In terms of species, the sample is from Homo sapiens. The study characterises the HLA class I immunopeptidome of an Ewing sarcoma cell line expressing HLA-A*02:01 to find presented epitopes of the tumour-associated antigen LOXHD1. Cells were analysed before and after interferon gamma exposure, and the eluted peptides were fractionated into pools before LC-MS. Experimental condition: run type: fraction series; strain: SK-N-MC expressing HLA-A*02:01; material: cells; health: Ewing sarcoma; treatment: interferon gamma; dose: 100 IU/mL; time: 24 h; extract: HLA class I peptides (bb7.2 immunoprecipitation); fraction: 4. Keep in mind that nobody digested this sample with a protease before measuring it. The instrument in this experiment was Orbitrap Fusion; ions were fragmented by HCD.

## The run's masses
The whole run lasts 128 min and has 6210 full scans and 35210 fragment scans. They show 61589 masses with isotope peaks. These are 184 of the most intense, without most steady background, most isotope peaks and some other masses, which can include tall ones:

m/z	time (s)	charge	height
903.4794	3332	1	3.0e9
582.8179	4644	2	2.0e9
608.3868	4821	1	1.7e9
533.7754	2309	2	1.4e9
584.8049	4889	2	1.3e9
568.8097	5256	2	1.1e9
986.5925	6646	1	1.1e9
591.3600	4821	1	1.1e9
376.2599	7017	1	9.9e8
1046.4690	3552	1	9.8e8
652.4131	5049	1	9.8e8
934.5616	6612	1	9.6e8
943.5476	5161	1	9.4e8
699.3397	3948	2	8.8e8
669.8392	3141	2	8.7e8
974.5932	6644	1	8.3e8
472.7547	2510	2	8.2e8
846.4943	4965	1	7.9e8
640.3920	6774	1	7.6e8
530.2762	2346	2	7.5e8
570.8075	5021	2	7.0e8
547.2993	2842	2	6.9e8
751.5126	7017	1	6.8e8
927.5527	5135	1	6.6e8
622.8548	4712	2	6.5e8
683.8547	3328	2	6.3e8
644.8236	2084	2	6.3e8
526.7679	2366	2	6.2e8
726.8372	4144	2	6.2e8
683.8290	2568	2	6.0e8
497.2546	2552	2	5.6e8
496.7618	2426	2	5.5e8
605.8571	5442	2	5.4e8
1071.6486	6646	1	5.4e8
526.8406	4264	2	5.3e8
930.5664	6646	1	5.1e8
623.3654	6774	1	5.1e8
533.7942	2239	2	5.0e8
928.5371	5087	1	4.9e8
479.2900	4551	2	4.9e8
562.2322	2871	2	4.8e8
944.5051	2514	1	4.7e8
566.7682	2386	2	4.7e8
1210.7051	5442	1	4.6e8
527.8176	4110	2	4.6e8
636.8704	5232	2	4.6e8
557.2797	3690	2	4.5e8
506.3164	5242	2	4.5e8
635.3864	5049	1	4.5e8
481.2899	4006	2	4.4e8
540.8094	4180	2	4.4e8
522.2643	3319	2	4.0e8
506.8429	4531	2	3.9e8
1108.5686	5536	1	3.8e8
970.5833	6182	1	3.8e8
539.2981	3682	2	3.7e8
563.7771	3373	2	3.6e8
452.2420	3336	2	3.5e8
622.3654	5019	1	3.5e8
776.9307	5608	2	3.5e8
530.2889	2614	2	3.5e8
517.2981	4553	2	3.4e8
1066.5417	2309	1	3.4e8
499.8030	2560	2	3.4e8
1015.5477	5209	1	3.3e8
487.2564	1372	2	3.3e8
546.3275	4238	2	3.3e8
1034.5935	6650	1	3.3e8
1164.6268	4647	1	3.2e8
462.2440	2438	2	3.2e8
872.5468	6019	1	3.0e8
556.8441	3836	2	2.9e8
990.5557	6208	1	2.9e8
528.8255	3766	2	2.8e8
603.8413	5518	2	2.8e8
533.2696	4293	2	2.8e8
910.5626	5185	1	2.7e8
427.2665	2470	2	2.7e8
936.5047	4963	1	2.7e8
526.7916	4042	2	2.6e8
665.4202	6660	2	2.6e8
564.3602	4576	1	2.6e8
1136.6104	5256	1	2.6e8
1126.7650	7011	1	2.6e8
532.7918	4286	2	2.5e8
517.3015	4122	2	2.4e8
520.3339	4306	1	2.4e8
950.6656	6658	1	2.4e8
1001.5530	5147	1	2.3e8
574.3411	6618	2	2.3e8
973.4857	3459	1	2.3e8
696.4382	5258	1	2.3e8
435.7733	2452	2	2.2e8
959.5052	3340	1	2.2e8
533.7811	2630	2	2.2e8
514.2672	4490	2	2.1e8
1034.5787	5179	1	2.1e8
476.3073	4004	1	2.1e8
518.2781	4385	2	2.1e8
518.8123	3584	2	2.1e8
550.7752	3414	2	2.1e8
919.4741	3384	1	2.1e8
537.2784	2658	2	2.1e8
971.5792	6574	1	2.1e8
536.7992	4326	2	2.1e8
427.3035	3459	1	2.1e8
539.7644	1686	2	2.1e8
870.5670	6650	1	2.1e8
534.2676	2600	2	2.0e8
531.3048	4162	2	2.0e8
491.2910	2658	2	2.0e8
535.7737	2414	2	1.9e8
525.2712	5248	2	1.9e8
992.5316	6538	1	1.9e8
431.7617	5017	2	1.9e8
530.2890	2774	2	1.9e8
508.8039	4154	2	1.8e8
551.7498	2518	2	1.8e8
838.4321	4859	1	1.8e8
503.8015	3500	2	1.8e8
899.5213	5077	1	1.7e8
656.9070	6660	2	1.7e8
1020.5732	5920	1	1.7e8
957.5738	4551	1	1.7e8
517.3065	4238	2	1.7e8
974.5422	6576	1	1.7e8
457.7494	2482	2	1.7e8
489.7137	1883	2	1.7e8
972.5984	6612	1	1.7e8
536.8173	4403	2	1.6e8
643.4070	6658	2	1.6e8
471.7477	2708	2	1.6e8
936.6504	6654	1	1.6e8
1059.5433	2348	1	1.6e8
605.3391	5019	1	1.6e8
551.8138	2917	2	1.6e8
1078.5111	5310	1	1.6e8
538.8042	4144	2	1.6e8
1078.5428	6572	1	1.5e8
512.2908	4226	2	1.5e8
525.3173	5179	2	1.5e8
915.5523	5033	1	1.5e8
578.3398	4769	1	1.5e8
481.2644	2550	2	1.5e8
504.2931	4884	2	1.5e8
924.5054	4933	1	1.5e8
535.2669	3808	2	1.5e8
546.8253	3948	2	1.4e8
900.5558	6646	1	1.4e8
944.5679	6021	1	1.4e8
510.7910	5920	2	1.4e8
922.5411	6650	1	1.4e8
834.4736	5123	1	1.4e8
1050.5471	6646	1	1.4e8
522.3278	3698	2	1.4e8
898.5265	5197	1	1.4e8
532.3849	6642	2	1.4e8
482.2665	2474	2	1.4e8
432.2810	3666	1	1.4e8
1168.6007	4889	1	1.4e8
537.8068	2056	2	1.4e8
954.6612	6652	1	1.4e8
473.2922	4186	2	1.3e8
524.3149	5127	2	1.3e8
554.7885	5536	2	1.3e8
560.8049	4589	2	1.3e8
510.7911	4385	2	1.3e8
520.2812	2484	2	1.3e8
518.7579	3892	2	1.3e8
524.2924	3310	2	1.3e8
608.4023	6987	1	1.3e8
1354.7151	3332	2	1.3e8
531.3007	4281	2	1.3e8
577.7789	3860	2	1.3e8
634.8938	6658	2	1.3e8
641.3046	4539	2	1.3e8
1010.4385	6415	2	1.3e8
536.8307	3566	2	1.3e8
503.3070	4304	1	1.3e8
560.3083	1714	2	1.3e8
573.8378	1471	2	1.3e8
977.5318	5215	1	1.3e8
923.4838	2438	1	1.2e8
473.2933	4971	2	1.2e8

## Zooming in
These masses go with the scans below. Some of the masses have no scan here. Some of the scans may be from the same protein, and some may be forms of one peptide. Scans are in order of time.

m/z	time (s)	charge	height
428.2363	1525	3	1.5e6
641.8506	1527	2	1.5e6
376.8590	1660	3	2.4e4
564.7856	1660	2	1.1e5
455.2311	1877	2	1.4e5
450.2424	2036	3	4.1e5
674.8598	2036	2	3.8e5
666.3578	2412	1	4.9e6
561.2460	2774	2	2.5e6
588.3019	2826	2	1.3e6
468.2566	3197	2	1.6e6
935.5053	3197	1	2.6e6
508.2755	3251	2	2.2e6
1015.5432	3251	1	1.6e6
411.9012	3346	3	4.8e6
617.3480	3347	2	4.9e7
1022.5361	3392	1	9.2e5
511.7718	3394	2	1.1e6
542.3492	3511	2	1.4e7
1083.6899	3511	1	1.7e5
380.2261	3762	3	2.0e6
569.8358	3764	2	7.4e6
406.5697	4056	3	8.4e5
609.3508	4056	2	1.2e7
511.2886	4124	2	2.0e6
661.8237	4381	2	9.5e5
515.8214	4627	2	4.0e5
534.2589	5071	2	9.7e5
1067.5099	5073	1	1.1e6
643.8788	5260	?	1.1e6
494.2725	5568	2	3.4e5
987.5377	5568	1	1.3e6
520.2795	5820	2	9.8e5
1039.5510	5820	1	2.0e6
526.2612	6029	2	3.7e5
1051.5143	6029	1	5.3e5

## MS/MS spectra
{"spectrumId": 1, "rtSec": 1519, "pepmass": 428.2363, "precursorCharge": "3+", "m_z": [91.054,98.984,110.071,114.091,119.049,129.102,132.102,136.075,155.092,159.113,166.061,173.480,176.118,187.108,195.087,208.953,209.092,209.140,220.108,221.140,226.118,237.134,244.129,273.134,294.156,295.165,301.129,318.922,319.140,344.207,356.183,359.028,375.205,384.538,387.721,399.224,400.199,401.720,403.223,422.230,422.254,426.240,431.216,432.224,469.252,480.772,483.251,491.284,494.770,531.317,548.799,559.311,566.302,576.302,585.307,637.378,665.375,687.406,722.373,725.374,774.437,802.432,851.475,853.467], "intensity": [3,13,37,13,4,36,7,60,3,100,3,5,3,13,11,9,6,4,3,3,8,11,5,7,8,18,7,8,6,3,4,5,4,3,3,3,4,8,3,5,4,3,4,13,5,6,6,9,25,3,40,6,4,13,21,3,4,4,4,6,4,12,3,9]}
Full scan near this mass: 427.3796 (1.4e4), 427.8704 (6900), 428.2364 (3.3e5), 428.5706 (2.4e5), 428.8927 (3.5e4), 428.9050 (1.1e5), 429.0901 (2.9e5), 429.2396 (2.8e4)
Ions assigned: immonium H at 110.071; y1-H2O at 114.091; y1 at 132.102; immonium Y at 136.075; a2 at 159.113; b2 at 187.108; internal-GH at 195.087; internal-HV-CO at 209.140; internal-HV at 237.134; internal-DK at 244.129; internal-HY-CO at 273.134; internal-GHV at 294.156; y2 at 295.165; internal-HY at 301.129; y10³⁺ at 399.224; internal-VHY at 400.199; precursor-H2O³⁺ at 422.230; internal-KGHV at 422.254; b8²⁺ at 426.240; internal-GHVH at 431.216; y3 at 432.224; y8²⁺ at 491.284; b9²⁺ at 494.770; y9²⁺ at 548.799; b10²⁺ at 576.302; y6 at 725.374; b8 at 851.475; y7 at 853.467
Plausible peptides:
* SVDKKGHVHYL (very strong)
Protein: Chromodomain-helicase-DNA-binding protein 4 (CHD4, Q14839)

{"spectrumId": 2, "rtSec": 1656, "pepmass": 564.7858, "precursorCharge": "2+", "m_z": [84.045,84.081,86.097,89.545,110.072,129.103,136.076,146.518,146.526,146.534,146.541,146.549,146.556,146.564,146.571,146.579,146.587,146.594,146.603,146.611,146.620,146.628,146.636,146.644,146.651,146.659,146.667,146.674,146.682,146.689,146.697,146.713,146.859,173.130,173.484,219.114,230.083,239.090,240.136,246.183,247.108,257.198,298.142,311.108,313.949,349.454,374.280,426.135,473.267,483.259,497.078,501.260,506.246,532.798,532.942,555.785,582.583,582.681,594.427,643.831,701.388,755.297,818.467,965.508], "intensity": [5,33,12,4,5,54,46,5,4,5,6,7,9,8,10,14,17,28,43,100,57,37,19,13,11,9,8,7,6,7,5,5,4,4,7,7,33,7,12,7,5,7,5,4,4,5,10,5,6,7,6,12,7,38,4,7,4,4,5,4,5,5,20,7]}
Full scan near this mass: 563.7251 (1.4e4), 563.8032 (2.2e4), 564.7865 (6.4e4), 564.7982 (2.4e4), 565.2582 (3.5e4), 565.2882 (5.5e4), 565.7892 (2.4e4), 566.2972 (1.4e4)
Ions assigned: immonium E-H2O at 84.045; immonium K-NH3 at 84.081; immonium L/I at 86.097; immonium Y at 136.076; y2 at 246.183; b2-CH4SO at 247.108; b2 at 311.108; y3 at 374.280; b3 at 426.135; y8²⁺ at 483.259; b8²⁺ at 506.246; precursor-H2O²⁺ at 555.785; b6 at 755.297; y7 at 818.467; y8 at 965.508
Plausible peptides:
* YM[Oxidation]DSLEKKV (very strong)
Protein: Cyclic AMP-responsive element-binding protein 3-like protein 2 (CREB3L2, Q70SY1)

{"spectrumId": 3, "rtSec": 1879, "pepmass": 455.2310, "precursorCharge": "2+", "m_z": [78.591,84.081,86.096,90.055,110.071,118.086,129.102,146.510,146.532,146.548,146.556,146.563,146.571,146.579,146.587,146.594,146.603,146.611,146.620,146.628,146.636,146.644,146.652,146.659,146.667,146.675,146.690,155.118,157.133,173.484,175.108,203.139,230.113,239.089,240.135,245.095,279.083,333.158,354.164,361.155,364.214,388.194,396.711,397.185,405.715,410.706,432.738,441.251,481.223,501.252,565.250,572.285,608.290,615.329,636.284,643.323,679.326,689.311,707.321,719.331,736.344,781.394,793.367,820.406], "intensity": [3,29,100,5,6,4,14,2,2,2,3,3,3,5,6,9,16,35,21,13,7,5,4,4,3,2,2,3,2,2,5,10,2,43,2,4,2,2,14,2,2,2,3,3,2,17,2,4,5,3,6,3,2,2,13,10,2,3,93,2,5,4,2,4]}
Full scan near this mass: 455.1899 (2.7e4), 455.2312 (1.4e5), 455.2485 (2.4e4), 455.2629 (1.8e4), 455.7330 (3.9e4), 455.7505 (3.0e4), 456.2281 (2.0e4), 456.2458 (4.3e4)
Ions assigned: immonium K-NH3 at 84.081; immonium L/I at 86.096; y1 at 90.055; y2 at 203.139; internal-SAA at 230.113; internal-MM[Oxidation] at 279.083; b7²⁺ at 354.164; b8²⁺ at 410.706; b5-CH4SO at 501.252; b5 at 565.250; b6-CH4SO at 572.285; a6 at 608.290; b6 at 636.284; b7-CH4SO at 643.323; a7 at 679.326; b7-H2O at 689.311; b7 at 707.321; b8 at 820.406
Plausible peptides:
* KMM[Oxidation]SAAAIA (weak)
* KM[Oxidation]MSAAAIA (weak)
The fragments leave the site open.
Protein: Interferon alpha-inducible protein 27, mitochondrial (IFI27, P40305) (or a close relative)

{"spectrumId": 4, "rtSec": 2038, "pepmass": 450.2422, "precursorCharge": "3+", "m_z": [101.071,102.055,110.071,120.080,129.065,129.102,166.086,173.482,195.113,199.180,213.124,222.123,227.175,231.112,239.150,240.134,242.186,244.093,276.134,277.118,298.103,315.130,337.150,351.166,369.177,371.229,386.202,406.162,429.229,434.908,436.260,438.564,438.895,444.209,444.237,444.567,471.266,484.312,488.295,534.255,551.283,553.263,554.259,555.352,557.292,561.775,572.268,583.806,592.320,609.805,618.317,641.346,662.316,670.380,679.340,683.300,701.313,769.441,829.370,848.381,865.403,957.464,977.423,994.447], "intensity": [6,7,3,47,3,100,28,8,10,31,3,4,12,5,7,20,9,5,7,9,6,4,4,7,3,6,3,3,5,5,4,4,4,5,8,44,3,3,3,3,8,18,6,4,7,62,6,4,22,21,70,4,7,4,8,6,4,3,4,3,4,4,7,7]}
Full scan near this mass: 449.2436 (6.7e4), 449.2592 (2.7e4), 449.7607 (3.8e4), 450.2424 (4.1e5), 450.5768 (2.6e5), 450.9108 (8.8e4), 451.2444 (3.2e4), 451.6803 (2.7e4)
Ions assigned: immonium Q at 101.071; immonium E at 102.055; immonium F at 120.080; y1 at 166.086; a2 at 199.180; b2 at 227.175; internal-LK at 242.186; internal-DQ at 244.093; y2-H2O at 276.134; y2-NH3 at 277.118; internal-ADQ at 315.130; internal-LKE at 371.229; internal-QKE at 386.202; y3-NH3 at 406.162; internal-KEAD at 444.209; precursor-H2O³⁺ at 444.237; precursor-NH3³⁺ at 444.567; b4 at 484.312; y4-NH3 at 534.255; y4 at 551.283; y9-NH3²⁺ at 553.263; b5 at 555.352; y9²⁺ at 561.775; b10-NH3²⁺ at 583.806; b10²⁺ at 592.320; y10-NH3²⁺ at 609.805; y10²⁺ at 618.317; y5-NH3 at 662.316; b6 at 670.380; y5 at 679.340; y7-NH3 at 848.381; y7 at 865.403; y8-NH3 at 977.423; y8 at 994.447
Plausible peptides:
* ILKEADQKEQF (very strong)
Protein: Fructose-2,6-bisphosphatase TIGAR (TIGAR, Q9NQ88)

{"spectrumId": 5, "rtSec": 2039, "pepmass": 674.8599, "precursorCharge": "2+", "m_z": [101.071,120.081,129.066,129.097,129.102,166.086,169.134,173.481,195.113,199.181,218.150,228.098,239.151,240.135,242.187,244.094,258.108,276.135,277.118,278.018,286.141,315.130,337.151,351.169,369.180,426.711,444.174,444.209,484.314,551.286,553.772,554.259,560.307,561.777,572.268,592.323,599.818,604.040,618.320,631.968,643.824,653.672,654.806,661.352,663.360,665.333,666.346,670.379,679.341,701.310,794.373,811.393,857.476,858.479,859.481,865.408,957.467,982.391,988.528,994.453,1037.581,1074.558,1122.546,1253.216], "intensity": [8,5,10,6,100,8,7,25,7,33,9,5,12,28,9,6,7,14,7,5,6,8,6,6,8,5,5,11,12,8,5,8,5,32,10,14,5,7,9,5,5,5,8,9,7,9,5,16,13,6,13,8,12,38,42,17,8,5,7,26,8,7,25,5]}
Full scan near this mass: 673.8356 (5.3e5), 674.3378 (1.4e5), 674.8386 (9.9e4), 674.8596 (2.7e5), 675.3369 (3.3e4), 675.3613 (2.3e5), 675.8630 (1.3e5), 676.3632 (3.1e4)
The same neutral mass as scan 4, at another charge and at about the same time. Recurring here: scan 4's b10²⁺, y1, y4, y5, y7, y8, y9²⁺ and y10²⁺.
Ions assigned: immonium Q at 101.071; immonium F at 120.081; y1 at 166.086; a2 at 199.181; y2-H2O at 276.135; y2-NH3 at 277.118; internal-ADQ at 315.130; internal-EADQ at 444.174; internal-KEAD at 444.209; b4 at 484.314; y4 at 551.286; y9²⁺ at 561.777; b10²⁺ at 592.323; y10²⁺ at 618.320; precursor-NH3²⁺ at 666.346; b6 at 670.379; y5 at 679.341; y6 at 794.373; y7 at 865.408; y8 at 994.453; y9 at 1122.546
Plausible peptides:
* ILKEADQKEQF (very strong)
Protein: Fructose-2,6-bisphosphatase TIGAR (TIGAR, Q9NQ88)

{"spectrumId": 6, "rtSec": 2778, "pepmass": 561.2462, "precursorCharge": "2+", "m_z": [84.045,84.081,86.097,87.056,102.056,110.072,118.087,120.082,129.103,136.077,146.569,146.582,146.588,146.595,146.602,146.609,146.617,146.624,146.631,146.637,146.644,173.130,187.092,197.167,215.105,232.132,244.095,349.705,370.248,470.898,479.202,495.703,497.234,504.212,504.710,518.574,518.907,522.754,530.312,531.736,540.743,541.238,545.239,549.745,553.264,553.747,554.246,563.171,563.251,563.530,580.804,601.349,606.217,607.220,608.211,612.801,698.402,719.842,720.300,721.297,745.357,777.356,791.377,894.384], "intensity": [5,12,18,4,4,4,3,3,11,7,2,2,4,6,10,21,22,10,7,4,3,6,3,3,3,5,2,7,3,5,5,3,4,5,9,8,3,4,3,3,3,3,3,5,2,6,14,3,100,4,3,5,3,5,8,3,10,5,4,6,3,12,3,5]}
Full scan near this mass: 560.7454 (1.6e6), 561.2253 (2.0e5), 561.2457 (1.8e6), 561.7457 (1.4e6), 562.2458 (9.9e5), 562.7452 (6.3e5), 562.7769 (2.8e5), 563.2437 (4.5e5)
Ions assigned: no ion series assigned
Plausible peptides: no peptide assigned

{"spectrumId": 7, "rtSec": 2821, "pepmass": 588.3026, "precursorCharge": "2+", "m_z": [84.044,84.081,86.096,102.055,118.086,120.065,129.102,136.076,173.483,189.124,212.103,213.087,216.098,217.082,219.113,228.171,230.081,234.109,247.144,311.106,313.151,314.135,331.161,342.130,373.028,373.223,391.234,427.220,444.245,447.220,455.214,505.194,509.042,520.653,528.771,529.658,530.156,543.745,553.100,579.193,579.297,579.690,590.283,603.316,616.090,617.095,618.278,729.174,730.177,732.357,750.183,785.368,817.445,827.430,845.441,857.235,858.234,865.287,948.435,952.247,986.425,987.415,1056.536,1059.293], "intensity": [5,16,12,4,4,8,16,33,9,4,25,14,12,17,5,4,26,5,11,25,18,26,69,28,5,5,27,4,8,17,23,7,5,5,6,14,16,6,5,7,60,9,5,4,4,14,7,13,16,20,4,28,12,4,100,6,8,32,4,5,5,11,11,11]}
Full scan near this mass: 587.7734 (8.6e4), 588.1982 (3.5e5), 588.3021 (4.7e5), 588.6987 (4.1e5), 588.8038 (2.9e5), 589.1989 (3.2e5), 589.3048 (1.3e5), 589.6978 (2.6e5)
Ions assigned: immonium E-H2O at 84.044; immonium K-NH3 at 84.081; immonium L/I at 86.096; y1-H2O at 102.055; y1 at 120.065; immonium Y at 136.076; internal-PN at 212.103; internal-PD at 213.087; y2-H2O at 216.098; y2-NH3 at 217.082; b2 at 228.171; y2 at 234.109; y3-H2O at 313.151; y3-NH3 at 314.135; y3 at 331.161; internal-PDE at 342.130; b3-H2O at 373.223; b3 at 391.234; y4-NH3 at 427.220; y4 at 444.245; internal-PDEL at 455.214; internal-YPDE at 505.194; b9²⁺ at 528.771; precursor-H2O²⁺ at 579.297; b5 at 603.316; b6 at 732.357; y7 at 785.368; a7 at 817.445; b7-H2O at 827.430; b7 at 845.441; y8 at 948.435; b9 at 1056.536
Plausible peptides:
* KVYPDELPNT (very strong)
Protein: Polypeptide N-acetylgalactosaminyltransferase 13 (GALNT13, Q8IUC8)

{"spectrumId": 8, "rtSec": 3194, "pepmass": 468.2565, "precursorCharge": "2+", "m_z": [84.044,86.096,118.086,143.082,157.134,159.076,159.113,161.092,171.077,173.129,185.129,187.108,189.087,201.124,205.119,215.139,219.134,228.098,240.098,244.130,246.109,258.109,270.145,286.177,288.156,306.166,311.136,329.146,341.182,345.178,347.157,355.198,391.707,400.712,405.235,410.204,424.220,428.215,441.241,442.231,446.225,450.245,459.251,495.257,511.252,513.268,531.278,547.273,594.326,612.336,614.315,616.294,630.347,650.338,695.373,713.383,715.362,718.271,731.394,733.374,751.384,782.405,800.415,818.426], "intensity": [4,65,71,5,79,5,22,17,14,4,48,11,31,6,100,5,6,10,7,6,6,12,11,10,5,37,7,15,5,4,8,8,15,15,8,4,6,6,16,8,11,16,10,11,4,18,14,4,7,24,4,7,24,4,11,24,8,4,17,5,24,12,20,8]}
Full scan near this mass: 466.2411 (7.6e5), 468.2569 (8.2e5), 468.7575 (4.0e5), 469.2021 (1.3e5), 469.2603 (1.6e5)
Ions assigned: immonium L/I at 86.096; y1 at 118.086; a2 at 157.134; internal-SA at 159.076; internal-TS-CO at 161.092; internal-TS-H2O at 171.077; internal-VT-CO at 173.129; b2 at 185.129; y2-H2O at 187.108; internal-TS at 189.087; internal-VT at 201.124; y2 at 205.119; internal-LT at 215.139; internal-SSA-H2O at 228.098; internal-SSA at 246.109; b3 at 286.177; y3-H2O at 288.156; y3 at 306.166; internal-SSAV at 345.178; internal-TSSA at 347.157; b4-H2O at 355.198; y4 at 405.235; b5-H2O at 442.231; precursor-H2O²⁺ at 459.251; b6-H2O at 513.268; b6 at 531.278; b7-H2O at 612.336; b7 at 630.347; y7 at 650.338; b8-H2O at 713.383; b8 at 731.394; y8-H2O at 733.374; y8 at 751.384; b9-H2O at 800.415; b9 at 818.426
Plausible peptides:
* ALTSSAVTSV (very strong)
Protein: Interferon alpha-inducible protein 27, mitochondrial (IFI27, P40305)

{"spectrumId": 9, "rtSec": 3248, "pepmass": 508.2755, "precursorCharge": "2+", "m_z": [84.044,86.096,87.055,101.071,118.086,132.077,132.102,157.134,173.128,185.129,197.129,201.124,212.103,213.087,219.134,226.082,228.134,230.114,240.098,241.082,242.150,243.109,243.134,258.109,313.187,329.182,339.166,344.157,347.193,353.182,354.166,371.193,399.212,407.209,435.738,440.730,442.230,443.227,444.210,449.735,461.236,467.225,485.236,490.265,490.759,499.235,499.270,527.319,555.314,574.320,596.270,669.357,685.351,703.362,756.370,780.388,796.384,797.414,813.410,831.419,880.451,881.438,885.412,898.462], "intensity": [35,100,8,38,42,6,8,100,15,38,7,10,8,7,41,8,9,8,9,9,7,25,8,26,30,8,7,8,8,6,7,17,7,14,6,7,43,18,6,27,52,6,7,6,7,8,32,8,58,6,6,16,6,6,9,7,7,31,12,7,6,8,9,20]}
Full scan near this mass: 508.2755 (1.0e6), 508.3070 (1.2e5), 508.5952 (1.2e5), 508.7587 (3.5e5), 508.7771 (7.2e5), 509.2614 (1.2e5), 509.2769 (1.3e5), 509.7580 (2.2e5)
Ions assigned: immonium E-H2O at 84.044; immonium L/I at 86.096; immonium N at 87.055; immonium Q at 101.071; y1 at 118.086; a2 at 157.134; b2 at 185.129; y2-H2O at 201.124; internal-QT-H2O at 212.103; y2 at 219.134; internal-LN at 228.134; internal-QT at 230.114; internal-QE-H2O at 240.098; internal-IQ at 242.150; internal-NQ at 243.109; internal-EL at 243.134; internal-QE at 258.109; b3 at 313.187; y3-H2O at 329.182; internal-NQT at 344.157; y3 at 347.193; internal-IQE-H2O at 353.182; internal-IQE at 371.193; b4 at 442.230; y4-H2O at 443.227; y4-NH3 at 444.210; y4 at 461.236; internal-QELN at 485.236; precursor-H2O²⁺ at 499.270; a5 at 527.319; b5 at 555.314; y5 at 574.320; b6 at 669.357; y6-H2O at 685.351; y6 at 703.362; b7-NH3 at 780.388; b7 at 797.414; y7-H2O at 813.410; y7 at 831.419; b8-H2O at 880.451; b8-NH3 at 881.438; b8 at 898.462
Plausible peptides:
* AIQELNQTV (very strong)
Protein: Protein PRR14L (PRR14L, Q5THK1)

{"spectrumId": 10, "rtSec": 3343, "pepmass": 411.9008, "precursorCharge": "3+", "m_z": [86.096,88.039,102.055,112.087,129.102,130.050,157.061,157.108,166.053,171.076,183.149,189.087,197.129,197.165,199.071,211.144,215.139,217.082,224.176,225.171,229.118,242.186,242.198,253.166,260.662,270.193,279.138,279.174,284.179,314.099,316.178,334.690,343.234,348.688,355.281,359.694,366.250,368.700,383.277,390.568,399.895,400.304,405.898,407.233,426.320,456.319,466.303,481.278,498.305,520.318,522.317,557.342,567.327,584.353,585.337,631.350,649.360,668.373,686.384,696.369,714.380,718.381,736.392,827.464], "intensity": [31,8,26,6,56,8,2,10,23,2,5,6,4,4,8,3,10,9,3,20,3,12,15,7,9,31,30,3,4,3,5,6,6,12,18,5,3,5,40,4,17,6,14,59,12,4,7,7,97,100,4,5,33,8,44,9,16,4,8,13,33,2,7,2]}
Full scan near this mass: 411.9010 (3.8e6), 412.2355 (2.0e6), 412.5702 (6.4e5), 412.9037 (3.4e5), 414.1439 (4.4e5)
Ions assigned: immonium L/I at 86.096; immonium D at 88.039; immonium E at 102.055; immonium R-NH3 at 112.087; y1 at 166.053; internal-SE-CO at 189.087; internal-SE-H2O at 199.071; y2-CH4SO at 215.139; internal-SE at 217.082; internal-LD at 229.118; internal-IK at 242.186; a2 at 242.198; b2-NH3 at 253.166; y4²⁺ at 260.662; b2 at 270.193; y2 at 279.138; y5-H2O²⁺ at 316.178; y3-CH4SO at 343.234; b6-H2O²⁺ at 348.688; a3 at 355.281; y6-H2O²⁺ at 359.694; b3-NH3 at 366.250; y6²⁺ at 368.700; b3 at 383.277; precursor-CH4SO³⁺ at 390.568; precursor-H2O³⁺ at 405.898; y3 at 407.233; y4-CH4SO at 456.319; b4-NH3 at 481.278; b4 at 498.305; y4 at 520.318; a5 at 557.342; b5-H2O at 567.327; b5 at 585.337; y5-H2O at 631.350; y5 at 649.360; a6 at 686.384; b6-H2O at 696.369; b6 at 714.380; y6-H2O at 718.381; y6 at 736.392; b7 at 827.464
Plausible peptides:
* RLLDSEIKIM[Oxidation] (very strong)
Protein: 26S proteasome regulatory subunit 6A (PSMC3, P17980)

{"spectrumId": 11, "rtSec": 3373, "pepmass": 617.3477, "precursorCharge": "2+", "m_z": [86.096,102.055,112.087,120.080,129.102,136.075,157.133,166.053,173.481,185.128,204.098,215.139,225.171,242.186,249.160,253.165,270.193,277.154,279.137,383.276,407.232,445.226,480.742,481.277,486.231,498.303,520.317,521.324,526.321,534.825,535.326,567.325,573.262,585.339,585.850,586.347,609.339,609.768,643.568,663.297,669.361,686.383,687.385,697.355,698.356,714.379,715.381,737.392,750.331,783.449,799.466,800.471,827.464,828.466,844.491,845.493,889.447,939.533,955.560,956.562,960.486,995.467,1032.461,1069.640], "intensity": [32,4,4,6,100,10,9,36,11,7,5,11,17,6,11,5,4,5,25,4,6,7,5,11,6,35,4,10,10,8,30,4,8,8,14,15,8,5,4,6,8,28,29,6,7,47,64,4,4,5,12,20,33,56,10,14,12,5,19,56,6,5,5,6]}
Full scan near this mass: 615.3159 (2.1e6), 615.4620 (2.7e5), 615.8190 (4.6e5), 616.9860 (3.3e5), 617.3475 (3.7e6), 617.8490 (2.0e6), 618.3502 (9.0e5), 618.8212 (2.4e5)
The same neutral mass as scan 10, at another charge. Recurring here: scan 10's b4, b5, b6, b7, y1, y2, y3 and y4.
Ions assigned: immonium L/I at 86.096; immonium E at 102.055; immonium R-NH3 at 112.087; y1 at 166.053; y2-CH4SO at 215.139; b2-NH3 at 253.165; b2 at 270.193; y2 at 279.137; b3 at 383.276; y3 at 407.232; b4-NH3 at 481.277; b4 at 498.303; y4 at 520.317; b9²⁺ at 534.825; b5-H2O at 567.325; b5 at 585.339; a6 at 686.383; b6-NH3 at 697.355; b6 at 714.379; a7 at 799.466; b7 at 827.464; b8 at 955.560
Plausible peptides:
* RLLDSEIKIM[Oxidation] (very strong)
Protein: 26S proteasome regulatory subunit 6A (PSMC3, P17980)

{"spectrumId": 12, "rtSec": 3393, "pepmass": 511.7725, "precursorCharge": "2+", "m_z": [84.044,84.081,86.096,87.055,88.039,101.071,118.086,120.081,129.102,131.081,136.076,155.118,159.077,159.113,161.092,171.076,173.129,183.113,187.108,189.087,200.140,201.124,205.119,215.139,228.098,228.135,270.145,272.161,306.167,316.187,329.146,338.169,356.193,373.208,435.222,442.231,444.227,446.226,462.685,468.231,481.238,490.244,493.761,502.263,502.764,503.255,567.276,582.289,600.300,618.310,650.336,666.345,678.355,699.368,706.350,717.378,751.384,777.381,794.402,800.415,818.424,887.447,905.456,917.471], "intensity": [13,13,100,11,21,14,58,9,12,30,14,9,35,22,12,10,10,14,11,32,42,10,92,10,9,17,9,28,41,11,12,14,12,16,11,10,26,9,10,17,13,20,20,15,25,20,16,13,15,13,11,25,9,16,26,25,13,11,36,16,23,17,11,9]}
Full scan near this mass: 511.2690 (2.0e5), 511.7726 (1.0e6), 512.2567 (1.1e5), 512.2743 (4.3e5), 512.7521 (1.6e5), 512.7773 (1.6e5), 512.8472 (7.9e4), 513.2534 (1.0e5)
Relative to scan 8, this peptide measures about 87.03 Da heavier. Shared peaks include scan 8's y1, y2, y3, y7 and y8. Shifted by that mass: that scan's b2 to 272.161 (b3 here), b3 to 373.208 (b4 here), b6 to 618.310 (b7 here), b7 to 717.378 (b8 here), b8 to 818.424 (b9 here).
Ions assigned: immonium L/I at 86.096; y1 at 118.086; a2 at 131.081; b2 at 159.077; internal-TS-CO at 161.092; internal-TS-H2O at 171.076; internal-VT-CO at 173.129; internal-VT-H2O at 183.113; y2-H2O at 187.108; internal-TS at 189.087; internal-VT at 201.124; y2 at 205.119; internal-LT at 215.139; b3 at 272.161; y3 at 306.167; b4 at 373.208; b5-H2O at 442.231; precursor-H2O²⁺ at 502.764; precursor-NH3²⁺ at 503.255; b7-H2O at 600.300; b7 at 618.310; y7 at 650.336; b8-H2O at 699.368; b8 at 717.378; y8 at 751.384; b9-H2O at 800.415; b9 at 818.424; b10-H2O at 887.447; b10 at 905.456
Plausible peptides:
* SALTSSAVTSV (very strong)
Protein: Interferon alpha-inducible protein 27, mitochondrial (IFI27, P40305)

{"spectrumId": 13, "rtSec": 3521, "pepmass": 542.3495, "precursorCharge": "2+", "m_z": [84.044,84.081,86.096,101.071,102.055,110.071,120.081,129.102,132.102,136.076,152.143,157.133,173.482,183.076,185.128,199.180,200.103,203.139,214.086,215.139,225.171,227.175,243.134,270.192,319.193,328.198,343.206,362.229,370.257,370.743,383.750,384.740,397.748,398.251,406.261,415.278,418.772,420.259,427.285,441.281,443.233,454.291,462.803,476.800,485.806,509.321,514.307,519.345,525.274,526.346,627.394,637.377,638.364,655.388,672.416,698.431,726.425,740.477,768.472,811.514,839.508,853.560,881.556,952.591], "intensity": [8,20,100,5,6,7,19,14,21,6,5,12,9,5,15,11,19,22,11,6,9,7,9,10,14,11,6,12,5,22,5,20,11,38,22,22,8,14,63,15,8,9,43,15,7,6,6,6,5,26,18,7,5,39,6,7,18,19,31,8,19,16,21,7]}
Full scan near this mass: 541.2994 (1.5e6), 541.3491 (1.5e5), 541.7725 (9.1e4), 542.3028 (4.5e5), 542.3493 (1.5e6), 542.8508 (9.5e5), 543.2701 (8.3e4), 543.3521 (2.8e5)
Ions assigned: immonium E-H2O at 84.044; immonium K-NH3 at 84.081; immonium L/I at 86.096; immonium Q at 101.071; immonium E at 102.055; y1 at 132.102; y2-H2O at 185.128; internal-LL-CO at 199.180; y2 at 203.139; internal-EL-CO at 215.139; internal-LL at 227.175; internal-EL at 243.134; b2 at 270.192; b5-H2O²⁺ at 319.193; b5²⁺ at 328.198; a3 at 370.257; b6²⁺ at 384.740; b3 at 398.251; b7²⁺ at 441.281; b8²⁺ at 476.800; b4-NH3 at 509.321; b4 at 526.346; a5 at 627.394; b5-H2O at 637.377; b5-NH3 at 638.364; b5 at 655.388; a6 at 740.477; b6 at 768.472; a7 at 853.560; b7 at 881.556; b8 at 952.591
Plausible peptides:
* RLQKELLAL (very strong)
Protein: Ubiquitin-conjugating enzyme E2 W (UBE2W, Q96B02)

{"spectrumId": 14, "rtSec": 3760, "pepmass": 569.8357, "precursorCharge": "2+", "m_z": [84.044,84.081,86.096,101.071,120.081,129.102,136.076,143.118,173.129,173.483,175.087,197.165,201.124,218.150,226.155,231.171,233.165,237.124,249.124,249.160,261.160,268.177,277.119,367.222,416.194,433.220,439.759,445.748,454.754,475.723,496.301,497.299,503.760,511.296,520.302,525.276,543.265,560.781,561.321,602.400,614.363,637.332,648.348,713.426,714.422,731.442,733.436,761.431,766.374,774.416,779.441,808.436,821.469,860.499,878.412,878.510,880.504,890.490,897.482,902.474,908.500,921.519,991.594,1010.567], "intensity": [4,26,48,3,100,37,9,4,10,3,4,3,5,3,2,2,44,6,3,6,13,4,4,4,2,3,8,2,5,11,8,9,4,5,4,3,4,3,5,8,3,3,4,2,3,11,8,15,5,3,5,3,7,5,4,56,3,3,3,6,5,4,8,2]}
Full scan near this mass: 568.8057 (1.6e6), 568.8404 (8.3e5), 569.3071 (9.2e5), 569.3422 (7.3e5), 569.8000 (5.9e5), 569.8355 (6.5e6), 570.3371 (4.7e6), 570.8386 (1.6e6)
Ions assigned: immonium E-H2O at 84.044; immonium K-NH3 at 84.081; immonium L/I at 86.096; immonium F at 120.081; internal-SI-CO at 173.129; internal-SI at 201.124; y2 at 231.171; a2 at 233.165; internal-FE-CO at 249.124; b2 at 261.160; internal-FE at 277.119; internal-FER at 433.220; y7²⁺ at 439.759; b7-H2O²⁺ at 445.748; b7²⁺ at 454.754; y8²⁺ at 496.301; b8²⁺ at 511.296; precursor-NH3²⁺ at 561.321; y5 at 602.400; y6-H2O at 713.426; y6-NH3 at 714.422; y6 at 731.442; b6 at 821.469; y7-H2O at 860.499; y7 at 878.510; a7 at 880.504; b7-H2O at 890.490; b7 at 908.500; y8 at 991.594
Plausible peptides:
* FLFERKSIV (very strong)
Protein: Protein PRR14L (PRR14L, Q5THK1)
Apparently also in the isolation window: KLFNGTFLKA (2+, m/z 569.84): y2 at 218.150; b7 at 808.436; y8 at 897.482; b8 at 921.519; y9 at 1010.567

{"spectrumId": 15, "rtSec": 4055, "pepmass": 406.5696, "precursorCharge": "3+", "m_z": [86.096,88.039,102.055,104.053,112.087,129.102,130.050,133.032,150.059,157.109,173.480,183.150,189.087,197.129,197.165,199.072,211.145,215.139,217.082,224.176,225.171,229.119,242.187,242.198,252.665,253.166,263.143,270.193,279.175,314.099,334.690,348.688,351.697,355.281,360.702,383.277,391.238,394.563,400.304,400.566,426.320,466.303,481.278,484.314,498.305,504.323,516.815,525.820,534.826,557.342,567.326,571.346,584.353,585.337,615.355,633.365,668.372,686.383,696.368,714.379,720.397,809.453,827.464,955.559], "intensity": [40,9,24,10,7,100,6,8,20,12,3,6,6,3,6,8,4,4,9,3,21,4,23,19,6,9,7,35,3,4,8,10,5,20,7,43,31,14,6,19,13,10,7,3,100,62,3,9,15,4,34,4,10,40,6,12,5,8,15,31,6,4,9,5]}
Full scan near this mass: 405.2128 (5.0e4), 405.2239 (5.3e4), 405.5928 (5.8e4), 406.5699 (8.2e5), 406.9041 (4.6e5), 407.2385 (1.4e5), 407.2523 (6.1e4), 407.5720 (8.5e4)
Against scan 10, the neutral mass is about 15.99 Da lighter. The peaks in common include scan 10's b2, b3, b4, b5, b6 and b7. Shifted by that mass, divided by the ion's charge: that scan's y1 to 150.059, y2 to 263.143, y3 to 391.238, y4 to 504.323, y4²⁺ to 252.665.
Ions assigned: immonium L/I at 86.096; immonium D at 88.039; immonium E at 102.055; immonium M at 104.053; immonium R-NH3 at 112.087; y1 at 150.059; internal-SE-CO at 189.087; internal-SE-H2O at 199.072; internal-SE at 217.082; internal-LD at 229.119; internal-IK at 242.187; a2 at 242.198; y4²⁺ at 252.665; b2-NH3 at 253.166; y2 at 263.143; b2 at 270.193; b6-H2O²⁺ at 348.688; y6-H2O²⁺ at 351.697; a3 at 355.281; y6²⁺ at 360.702; b3 at 383.277; y3 at 391.238; precursor-H2O³⁺ at 400.566; b4-NH3 at 481.278; internal-EIKI at 484.314; b4 at 498.305; y4 at 504.323; b9-H2O²⁺ at 525.820; b9²⁺ at 534.826; a5 at 557.342; b5-H2O at 567.326; b5 at 585.337; y5-H2O at 615.355; y5 at 633.365; a6 at 686.383; b6-H2O at 696.368; b6 at 714.379; y6 at 720.397; b7-H2O at 809.453; b7 at 827.464; b8 at 955.559
Plausible peptides:
* RLLDSEIKIM (very strong)
Protein: 26S proteasome regulatory subunit 6A (PSMC3, P17980)

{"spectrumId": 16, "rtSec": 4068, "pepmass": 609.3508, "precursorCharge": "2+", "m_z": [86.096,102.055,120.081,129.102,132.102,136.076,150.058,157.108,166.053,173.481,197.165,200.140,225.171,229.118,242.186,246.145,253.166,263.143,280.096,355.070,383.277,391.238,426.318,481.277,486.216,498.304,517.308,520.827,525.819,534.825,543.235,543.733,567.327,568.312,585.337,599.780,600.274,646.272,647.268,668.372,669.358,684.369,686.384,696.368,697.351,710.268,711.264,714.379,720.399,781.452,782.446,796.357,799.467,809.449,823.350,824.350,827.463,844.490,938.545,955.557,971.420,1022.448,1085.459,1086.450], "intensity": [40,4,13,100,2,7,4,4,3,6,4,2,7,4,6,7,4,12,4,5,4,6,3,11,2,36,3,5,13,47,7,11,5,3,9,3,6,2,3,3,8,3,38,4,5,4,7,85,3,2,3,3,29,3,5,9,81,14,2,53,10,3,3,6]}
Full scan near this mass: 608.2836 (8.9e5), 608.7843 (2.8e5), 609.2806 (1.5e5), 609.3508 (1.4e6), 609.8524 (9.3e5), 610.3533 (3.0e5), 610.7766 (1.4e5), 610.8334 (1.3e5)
The same neutral mass as scan 15, in a different charge state and at about the same time. The peaks in common include scan 15's b6, b7, b8, b9²⁺, y1, y2, y3 and y6.
Ions assigned: immonium L/I at 86.096; immonium E at 102.055; y1 at 150.058; internal-LD at 229.118; internal-IK at 242.186; b2-NH3 at 253.166; y2 at 263.143; b3 at 383.277; y3 at 391.238; b4-NH3 at 481.277; b4 at 498.304; b9-H2O²⁺ at 525.819; b9²⁺ at 534.825; b5-H2O at 567.327; b5-NH3 at 568.312; b5 at 585.337; a6 at 686.384; b6-H2O at 696.368; b6-NH3 at 697.351; b6 at 714.379; y6 at 720.399; a7 at 799.467; b7-H2O at 809.449; b7 at 827.463; b8 at 955.557
Plausible peptides:
* RLLDSEIKIM (very strong)
Protein: 26S proteasome regulatory subunit 6A (PSMC3, P17980)

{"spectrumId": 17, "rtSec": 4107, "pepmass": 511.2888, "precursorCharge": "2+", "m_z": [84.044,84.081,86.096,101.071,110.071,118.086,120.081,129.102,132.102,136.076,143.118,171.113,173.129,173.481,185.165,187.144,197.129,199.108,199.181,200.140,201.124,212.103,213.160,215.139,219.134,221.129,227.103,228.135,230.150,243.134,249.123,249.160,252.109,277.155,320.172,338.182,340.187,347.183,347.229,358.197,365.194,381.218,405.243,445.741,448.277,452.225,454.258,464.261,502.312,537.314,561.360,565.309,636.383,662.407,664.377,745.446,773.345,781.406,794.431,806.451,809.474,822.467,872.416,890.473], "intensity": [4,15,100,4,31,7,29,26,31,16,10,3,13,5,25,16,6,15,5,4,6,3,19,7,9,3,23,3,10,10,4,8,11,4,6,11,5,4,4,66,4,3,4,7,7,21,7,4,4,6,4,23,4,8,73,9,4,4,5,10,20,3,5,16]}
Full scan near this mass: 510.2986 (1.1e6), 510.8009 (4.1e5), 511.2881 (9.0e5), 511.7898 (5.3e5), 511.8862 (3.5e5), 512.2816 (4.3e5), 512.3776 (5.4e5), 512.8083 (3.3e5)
Ions assigned: immonium E-H2O at 84.044; immonium L/I at 86.096; immonium H at 110.071; y1 at 132.102; a2 at 173.129; internal-VP at 197.129; internal-PE-CO at 199.108; internal-NI-CO at 200.140; b2 at 201.124; internal-PE at 227.103; internal-NI at 228.135; y2-H2O at 243.134; internal-HN at 252.109; b3-H2O at 320.172; b3 at 338.182; y3-H2O at 340.187; y3 at 358.197; internal-LHN at 365.194; b7²⁺ at 381.218; b8²⁺ at 445.741; b4 at 452.225; internal-HNIV at 464.261; a5 at 537.314; b5 at 565.309; a6 at 636.383; b6 at 664.377; b8 at 890.473
Plausible peptides:
* SLHNIVPEI (very strong)
Protein: Ewing's tumor-associated antigen 1 (ETAA1, Q9NY74)
Apparently also in the isolation window: VLFTITKTV (2+, m/z 511.32): y1 at 118.086; b2 at 213.160; y2 at 219.134; y3 at 347.229; y4 at 448.277; y5 at 561.360; y6 at 662.407; y7 at 809.474

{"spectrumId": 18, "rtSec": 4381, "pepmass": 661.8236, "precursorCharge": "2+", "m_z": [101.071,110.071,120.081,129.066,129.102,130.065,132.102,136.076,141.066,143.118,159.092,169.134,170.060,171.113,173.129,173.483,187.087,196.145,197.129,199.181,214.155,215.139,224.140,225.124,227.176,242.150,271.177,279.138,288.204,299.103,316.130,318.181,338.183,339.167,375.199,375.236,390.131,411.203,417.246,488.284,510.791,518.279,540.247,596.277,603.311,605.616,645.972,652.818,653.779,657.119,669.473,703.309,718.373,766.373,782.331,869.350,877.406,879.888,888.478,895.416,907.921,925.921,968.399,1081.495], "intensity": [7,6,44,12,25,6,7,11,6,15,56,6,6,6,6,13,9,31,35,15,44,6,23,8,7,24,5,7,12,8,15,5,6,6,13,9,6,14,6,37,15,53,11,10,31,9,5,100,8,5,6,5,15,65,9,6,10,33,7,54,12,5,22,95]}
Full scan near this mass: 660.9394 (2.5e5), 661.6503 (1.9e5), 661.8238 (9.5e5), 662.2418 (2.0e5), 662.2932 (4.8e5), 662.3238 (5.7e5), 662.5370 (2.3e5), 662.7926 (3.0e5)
Ions assigned: a1 at 101.071; y1 at 132.102; immonium Y at 136.076; immonium W at 159.092; a2 at 214.155; b2-H2O at 224.140; b2-NH3 at 225.124; b2 at 242.150; y2-NH3 at 271.177; y2 at 288.204; internal-WE at 316.130; b3-NH3 at 411.203; y3 at 417.246; y4 at 488.284; b4-NH3 at 540.247; b9²⁺ at 596.277; y5 at 603.311; precursor-H2O²⁺ at 652.818; b5-NH3 at 703.309; y6 at 766.373; y7-H2O at 877.406; y7 at 895.416; y8 at 1081.495
Plausible peptides:
* QLWEYDAERL (very strong)
Protein: Polypeptide N-acetylgalactosaminyltransferase 13 (GALNT13, Q8IUC8)

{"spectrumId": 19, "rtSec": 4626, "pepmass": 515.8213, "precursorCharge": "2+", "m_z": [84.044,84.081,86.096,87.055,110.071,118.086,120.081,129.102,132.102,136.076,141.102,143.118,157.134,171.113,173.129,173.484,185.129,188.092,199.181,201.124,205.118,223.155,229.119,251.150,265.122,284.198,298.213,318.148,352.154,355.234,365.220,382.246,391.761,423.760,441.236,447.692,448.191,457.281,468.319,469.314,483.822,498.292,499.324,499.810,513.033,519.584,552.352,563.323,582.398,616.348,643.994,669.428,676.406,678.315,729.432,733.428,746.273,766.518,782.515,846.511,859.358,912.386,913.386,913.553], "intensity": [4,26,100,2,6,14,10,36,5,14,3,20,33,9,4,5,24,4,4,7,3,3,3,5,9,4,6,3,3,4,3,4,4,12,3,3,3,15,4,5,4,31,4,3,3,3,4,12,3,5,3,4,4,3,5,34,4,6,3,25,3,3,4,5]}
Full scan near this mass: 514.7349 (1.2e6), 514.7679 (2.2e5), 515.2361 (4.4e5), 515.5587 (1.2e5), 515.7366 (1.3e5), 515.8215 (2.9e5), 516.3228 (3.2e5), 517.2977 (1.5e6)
Ions assigned: immonium K-NH3 at 84.081; immonium L/I at 86.096; y1 at 118.086; internal-IG-CO at 143.118; a2 at 157.134; internal-IG at 171.113; b2 at 185.129; y2-CH4SO at 201.124; y2 at 265.122; internal-LIG at 284.198; b3 at 298.213; internal-GLM[Oxidation] at 318.148; b4 at 355.234; y8-CH4SO²⁺ at 391.761; y8²⁺ at 423.760; b9²⁺ at 457.281; b5 at 468.319; precursor-CH4SO²⁺ at 483.822; y5-CH4SO at 499.324; y5 at 563.323; y7-CH4SO at 669.428; y6 at 676.406; y7 at 733.428; b8 at 766.518; y8-CH4SO at 782.515; y8 at 846.511; b9 at 913.553
Plausible peptides:
* ALIGIKGLM[Oxidation]V (very strong)
Protein: Nuclear pore complex protein Nup88 (NUP88, Q99567)

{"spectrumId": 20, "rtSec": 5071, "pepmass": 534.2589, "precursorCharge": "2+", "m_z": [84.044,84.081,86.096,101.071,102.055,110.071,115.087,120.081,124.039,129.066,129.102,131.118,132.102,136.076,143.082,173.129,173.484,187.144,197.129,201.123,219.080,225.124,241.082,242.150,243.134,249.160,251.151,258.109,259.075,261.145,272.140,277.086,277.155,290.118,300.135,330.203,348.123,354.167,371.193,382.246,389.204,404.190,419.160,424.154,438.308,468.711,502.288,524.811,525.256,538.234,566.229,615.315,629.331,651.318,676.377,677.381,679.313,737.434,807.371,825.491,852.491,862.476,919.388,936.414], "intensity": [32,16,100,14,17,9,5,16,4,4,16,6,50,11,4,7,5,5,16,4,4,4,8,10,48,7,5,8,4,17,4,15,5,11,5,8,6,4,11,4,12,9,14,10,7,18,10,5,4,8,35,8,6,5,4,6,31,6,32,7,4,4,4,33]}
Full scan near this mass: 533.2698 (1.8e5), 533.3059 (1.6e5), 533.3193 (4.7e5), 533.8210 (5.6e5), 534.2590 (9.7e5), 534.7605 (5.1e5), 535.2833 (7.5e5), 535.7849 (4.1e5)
Ions assigned: immonium E-H2O at 84.044; immonium L/I at 86.096; immonium Q at 101.071; immonium E at 102.055; a2 at 115.087; immonium F at 120.081; y1 at 132.102; b2 at 143.082; internal-AM[Oxidation] at 219.080; internal-LQ at 242.150; y2-H2O at 243.134; internal-QE at 258.109; internal-M[Oxidation]E-H2O at 259.075; y2 at 261.145; internal-M[Oxidation]E at 277.086; b3 at 290.118; internal-AM[Oxidation]E at 348.123; y3-H2O at 371.193; y3 at 389.204; b4 at 419.160; internal-M[Oxidation]EF at 424.154; y4 at 502.288; precursor-H2O²⁺ at 525.256; a5 at 538.234; b5 at 566.229; b6-CH4SO at 615.315; a6 at 651.318; b6 at 679.313; b7 at 807.371; b8-NH3 at 919.388; b8 at 936.414
Plausible peptides:
* AAM[Oxidation]EFLQEL (very strong)
Protein: NEDD8-activating enzyme E1 regulatory subunit (NAE1, Q13564)

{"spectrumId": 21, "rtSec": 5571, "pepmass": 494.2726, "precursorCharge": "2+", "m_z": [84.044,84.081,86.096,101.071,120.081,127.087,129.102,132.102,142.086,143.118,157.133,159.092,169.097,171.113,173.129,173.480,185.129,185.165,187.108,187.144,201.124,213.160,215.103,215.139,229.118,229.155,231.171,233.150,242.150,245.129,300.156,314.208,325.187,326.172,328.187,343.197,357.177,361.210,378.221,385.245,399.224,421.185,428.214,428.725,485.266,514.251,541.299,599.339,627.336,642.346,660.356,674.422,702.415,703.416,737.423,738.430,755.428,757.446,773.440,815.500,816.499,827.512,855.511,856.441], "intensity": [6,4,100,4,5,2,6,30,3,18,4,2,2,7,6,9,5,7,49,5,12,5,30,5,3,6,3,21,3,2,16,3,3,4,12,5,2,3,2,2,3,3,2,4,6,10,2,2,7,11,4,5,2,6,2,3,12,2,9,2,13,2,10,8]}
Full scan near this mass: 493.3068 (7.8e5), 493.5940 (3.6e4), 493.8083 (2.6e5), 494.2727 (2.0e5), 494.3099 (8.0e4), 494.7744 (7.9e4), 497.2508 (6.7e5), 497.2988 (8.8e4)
Ions assigned: immonium Q-NH3 at 84.044; immonium L/I at 86.096; immonium Q at 101.071; y1 at 132.102; internal-IA-CO at 157.133; internal-IA at 185.129; internal-VI-CO at 185.165; a2 at 187.108; internal-DI-CO at 201.124; internal-VI at 213.160; b2 at 215.103; y2-H2O at 215.139; internal-DI at 229.118; y2 at 233.150; internal-IQ at 242.150; internal-IAD at 300.156; b3 at 328.187; y3-H2O at 343.197; internal-DIQ at 357.177; y3 at 361.210; b4 at 399.224; internal-ADIQ at 428.214; precursor-H2O²⁺ at 485.266; b5 at 514.251; a6 at 599.339; b6 at 627.336; y6-H2O at 642.346; y6 at 660.356; y7-H2O at 755.428; y7 at 773.440; b8 at 856.441
Plausible peptides:
* DVIADIQTI (very strong)
Protein: Protein PRR14L (PRR14L, Q5THK1)

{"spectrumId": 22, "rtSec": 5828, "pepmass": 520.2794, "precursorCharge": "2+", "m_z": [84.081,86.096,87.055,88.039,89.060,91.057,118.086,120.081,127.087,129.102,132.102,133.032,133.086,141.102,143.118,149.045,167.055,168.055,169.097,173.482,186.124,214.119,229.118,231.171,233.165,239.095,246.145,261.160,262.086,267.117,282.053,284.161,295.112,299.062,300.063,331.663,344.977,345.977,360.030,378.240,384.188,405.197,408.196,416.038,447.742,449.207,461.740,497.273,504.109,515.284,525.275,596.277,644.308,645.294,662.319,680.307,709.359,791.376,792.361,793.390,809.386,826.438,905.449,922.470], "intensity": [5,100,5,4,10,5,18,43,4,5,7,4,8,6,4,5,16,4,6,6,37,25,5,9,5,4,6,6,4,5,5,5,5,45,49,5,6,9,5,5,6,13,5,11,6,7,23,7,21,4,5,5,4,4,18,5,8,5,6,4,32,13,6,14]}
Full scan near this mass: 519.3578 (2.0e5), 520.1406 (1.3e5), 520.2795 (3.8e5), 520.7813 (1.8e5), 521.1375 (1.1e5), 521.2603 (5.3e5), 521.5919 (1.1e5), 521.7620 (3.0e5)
Ions assigned: immonium L/I at 86.096; a1 at 87.055; y1 at 118.086; immonium F at 120.081; a2 at 186.124; b2 at 214.119; y2 at 231.171; internal-FL-CO at 233.165; internal-FL at 261.160; internal-M[Oxidation]F-CO at 267.117; internal-M[Oxidation]F at 295.112; y3 at 378.240; b4-H2O at 384.188; internal-IM[Oxidation]F at 408.196; internal-TSIM[Oxidation] at 449.207; b5-H2O at 497.273; b5 at 515.284; y4 at 525.275; b6-H2O at 644.308; b6-NH3 at 645.294; b6 at 662.319; b7-H2O at 791.376; b7-NH3 at 792.361; b7 at 809.386; y7 at 826.438; b8-NH3 at 905.449; b8 at 922.470
Plausible peptides:
* NVTSIM[Oxidation]FLV (very strong)
Protein: Guanine nucleotide-binding protein subunit alpha-11 (GNA11, P29992) (or a close relative)

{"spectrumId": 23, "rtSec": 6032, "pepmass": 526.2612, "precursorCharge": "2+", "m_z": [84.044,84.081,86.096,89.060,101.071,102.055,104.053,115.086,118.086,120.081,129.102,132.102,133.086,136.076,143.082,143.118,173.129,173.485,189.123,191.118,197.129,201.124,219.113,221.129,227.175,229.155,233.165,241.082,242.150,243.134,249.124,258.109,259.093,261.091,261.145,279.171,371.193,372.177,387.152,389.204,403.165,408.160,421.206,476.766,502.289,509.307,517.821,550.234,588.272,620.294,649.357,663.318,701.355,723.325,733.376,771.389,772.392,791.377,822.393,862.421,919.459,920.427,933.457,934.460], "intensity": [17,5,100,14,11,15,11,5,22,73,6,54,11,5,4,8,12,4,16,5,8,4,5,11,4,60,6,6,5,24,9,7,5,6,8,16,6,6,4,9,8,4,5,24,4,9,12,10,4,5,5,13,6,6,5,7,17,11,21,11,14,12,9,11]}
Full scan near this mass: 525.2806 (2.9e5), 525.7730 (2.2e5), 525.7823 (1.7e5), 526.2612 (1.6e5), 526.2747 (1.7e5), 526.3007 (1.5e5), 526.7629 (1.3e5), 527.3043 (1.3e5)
Compared with scan 20, this peptide measures about 16.00 Da lighter. Shared peaks include that scan's b2, y1, y2, y3 and y4. Moved by the same mass: scan 20's b4 to 403.165, b5 to 550.234, b6 to 663.318, b7 to 791.377, b8 to 920.427.
Ions assigned: immonium E-H2O at 84.044; immonium L/I at 86.096; immonium Q at 101.071; immonium E at 102.055; immonium M at 104.053; a2 at 115.086; immonium F at 120.081; y1 at 132.102; b2 at 143.082; internal-LQ at 242.150; y2-H2O at 243.134; internal-QE at 258.109; internal-ME at 261.091; y2 at 261.145; y3-H2O at 371.193; y3-NH3 at 372.177; y3 at 389.204; b4 at 403.165; internal-MEF at 408.160; y4 at 502.289; b5 at 550.234; y5 at 649.357; b6 at 663.318; b7 at 791.377; b8 at 920.427
Plausible peptides:
* AAMEFLQEL (very strong)
Protein: NEDD8-activating enzyme E1 regulatory subunit (NAE1, Q13564)
Apparently also in the isolation window: TFIEELEAV (2+, m/z 525.77): y1 at 118.086; y2 at 189.123; b2 at 249.124; b5 at 620.294; b6 at 733.376; b7 at 862.421; b8 at 933.457

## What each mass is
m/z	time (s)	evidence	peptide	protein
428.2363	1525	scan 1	SVDKKGHVHYL	CHD4
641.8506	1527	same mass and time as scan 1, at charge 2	SVDKKGHVHYL	CHD4
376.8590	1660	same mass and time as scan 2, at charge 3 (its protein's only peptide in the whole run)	YM[Oxidation]DSLEKKV	CREB3L2 (rests on one peptide)
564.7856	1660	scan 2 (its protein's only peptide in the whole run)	YM[Oxidation]DSLEKKV	CREB3L2 (rests on one peptide)
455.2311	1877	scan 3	KMM[Oxidation]SAAAIA (site uncertain)	IFI27 (or a close relative)
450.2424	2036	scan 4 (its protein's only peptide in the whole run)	ILKEADQKEQF	TIGAR (rests on one peptide)
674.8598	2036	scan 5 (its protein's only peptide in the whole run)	ILKEADQKEQF	TIGAR (rests on one peptide)
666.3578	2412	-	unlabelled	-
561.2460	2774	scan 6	unlabelled	-
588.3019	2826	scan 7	KVYPDELPNT	GALNT13
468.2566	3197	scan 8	ALTSSAVTSV	IFI27
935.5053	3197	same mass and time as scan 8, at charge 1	ALTSSAVTSV	IFI27
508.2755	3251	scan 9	AIQELNQTV	PRR14L
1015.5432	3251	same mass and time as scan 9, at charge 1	AIQELNQTV	PRR14L
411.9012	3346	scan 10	RLLDSEIKIM[Oxidation]	PSMC3
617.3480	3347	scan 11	RLLDSEIKIM[Oxidation]	PSMC3
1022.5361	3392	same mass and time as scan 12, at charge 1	SALTSSAVTSV	IFI27
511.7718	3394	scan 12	SALTSSAVTSV	IFI27
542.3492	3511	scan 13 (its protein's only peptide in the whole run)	RLQKELLAL	UBE2W (rests on one peptide)
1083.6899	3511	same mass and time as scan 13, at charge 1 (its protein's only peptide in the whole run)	RLQKELLAL	UBE2W (rests on one peptide)
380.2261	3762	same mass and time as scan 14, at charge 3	FLFERKSIV	PRR14L
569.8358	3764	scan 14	FLFERKSIV	PRR14L
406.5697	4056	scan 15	RLLDSEIKIM	PSMC3
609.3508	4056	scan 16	RLLDSEIKIM	PSMC3
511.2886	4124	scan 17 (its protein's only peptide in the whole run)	SLHNIVPEI	ETAA1 (rests on one peptide)
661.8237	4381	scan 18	QLWEYDAERL	GALNT13
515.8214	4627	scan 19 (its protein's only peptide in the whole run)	ALIGIKGLM[Oxidation]V	NUP88 (rests on one peptide)
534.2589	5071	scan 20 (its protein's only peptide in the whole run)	AAM[Oxidation]EFLQEL	NAE1 (rests on one peptide)
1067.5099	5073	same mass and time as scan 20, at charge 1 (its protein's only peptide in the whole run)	AAM[Oxidation]EFLQEL	NAE1 (rests on one peptide)
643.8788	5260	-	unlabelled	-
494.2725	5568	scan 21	DVIADIQTI	PRR14L
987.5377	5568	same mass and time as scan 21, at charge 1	DVIADIQTI	PRR14L
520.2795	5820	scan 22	NVTSIM[Oxidation]FLV	GNA11 (or a close relative)
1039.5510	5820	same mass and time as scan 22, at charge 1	NVTSIM[Oxidation]FLV	GNA11 (or a close relative)
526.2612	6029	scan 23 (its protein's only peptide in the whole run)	AAMEFLQEL	NAE1 (rests on one peptide)
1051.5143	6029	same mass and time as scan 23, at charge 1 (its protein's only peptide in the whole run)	AAMEFLQEL	NAE1 (rests on one peptide)

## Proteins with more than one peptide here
- Scans 3, 8 and 12: 3 peptides of Interferon alpha-inducible protein 27, mitochondrial (IFI27, P40305). These scans cover residues 4-14 and 69-77 of its 122 residues. 1 of the peptides could also come from a close relative.
- Scans 7 and 18: 2 peptides of Polypeptide N-acetylgalactosaminyltransferase 13 (GALNT13, Q8IUC8). These scans cover residues 108-117 and 503-512 of its 556 residues.
- Scans 9, 14 and 21: 3 peptides of Protein PRR14L (PRR14L, Q5THK1). These scans cover residues 565-573, 699-707 and 925-933 of its 2151 residues.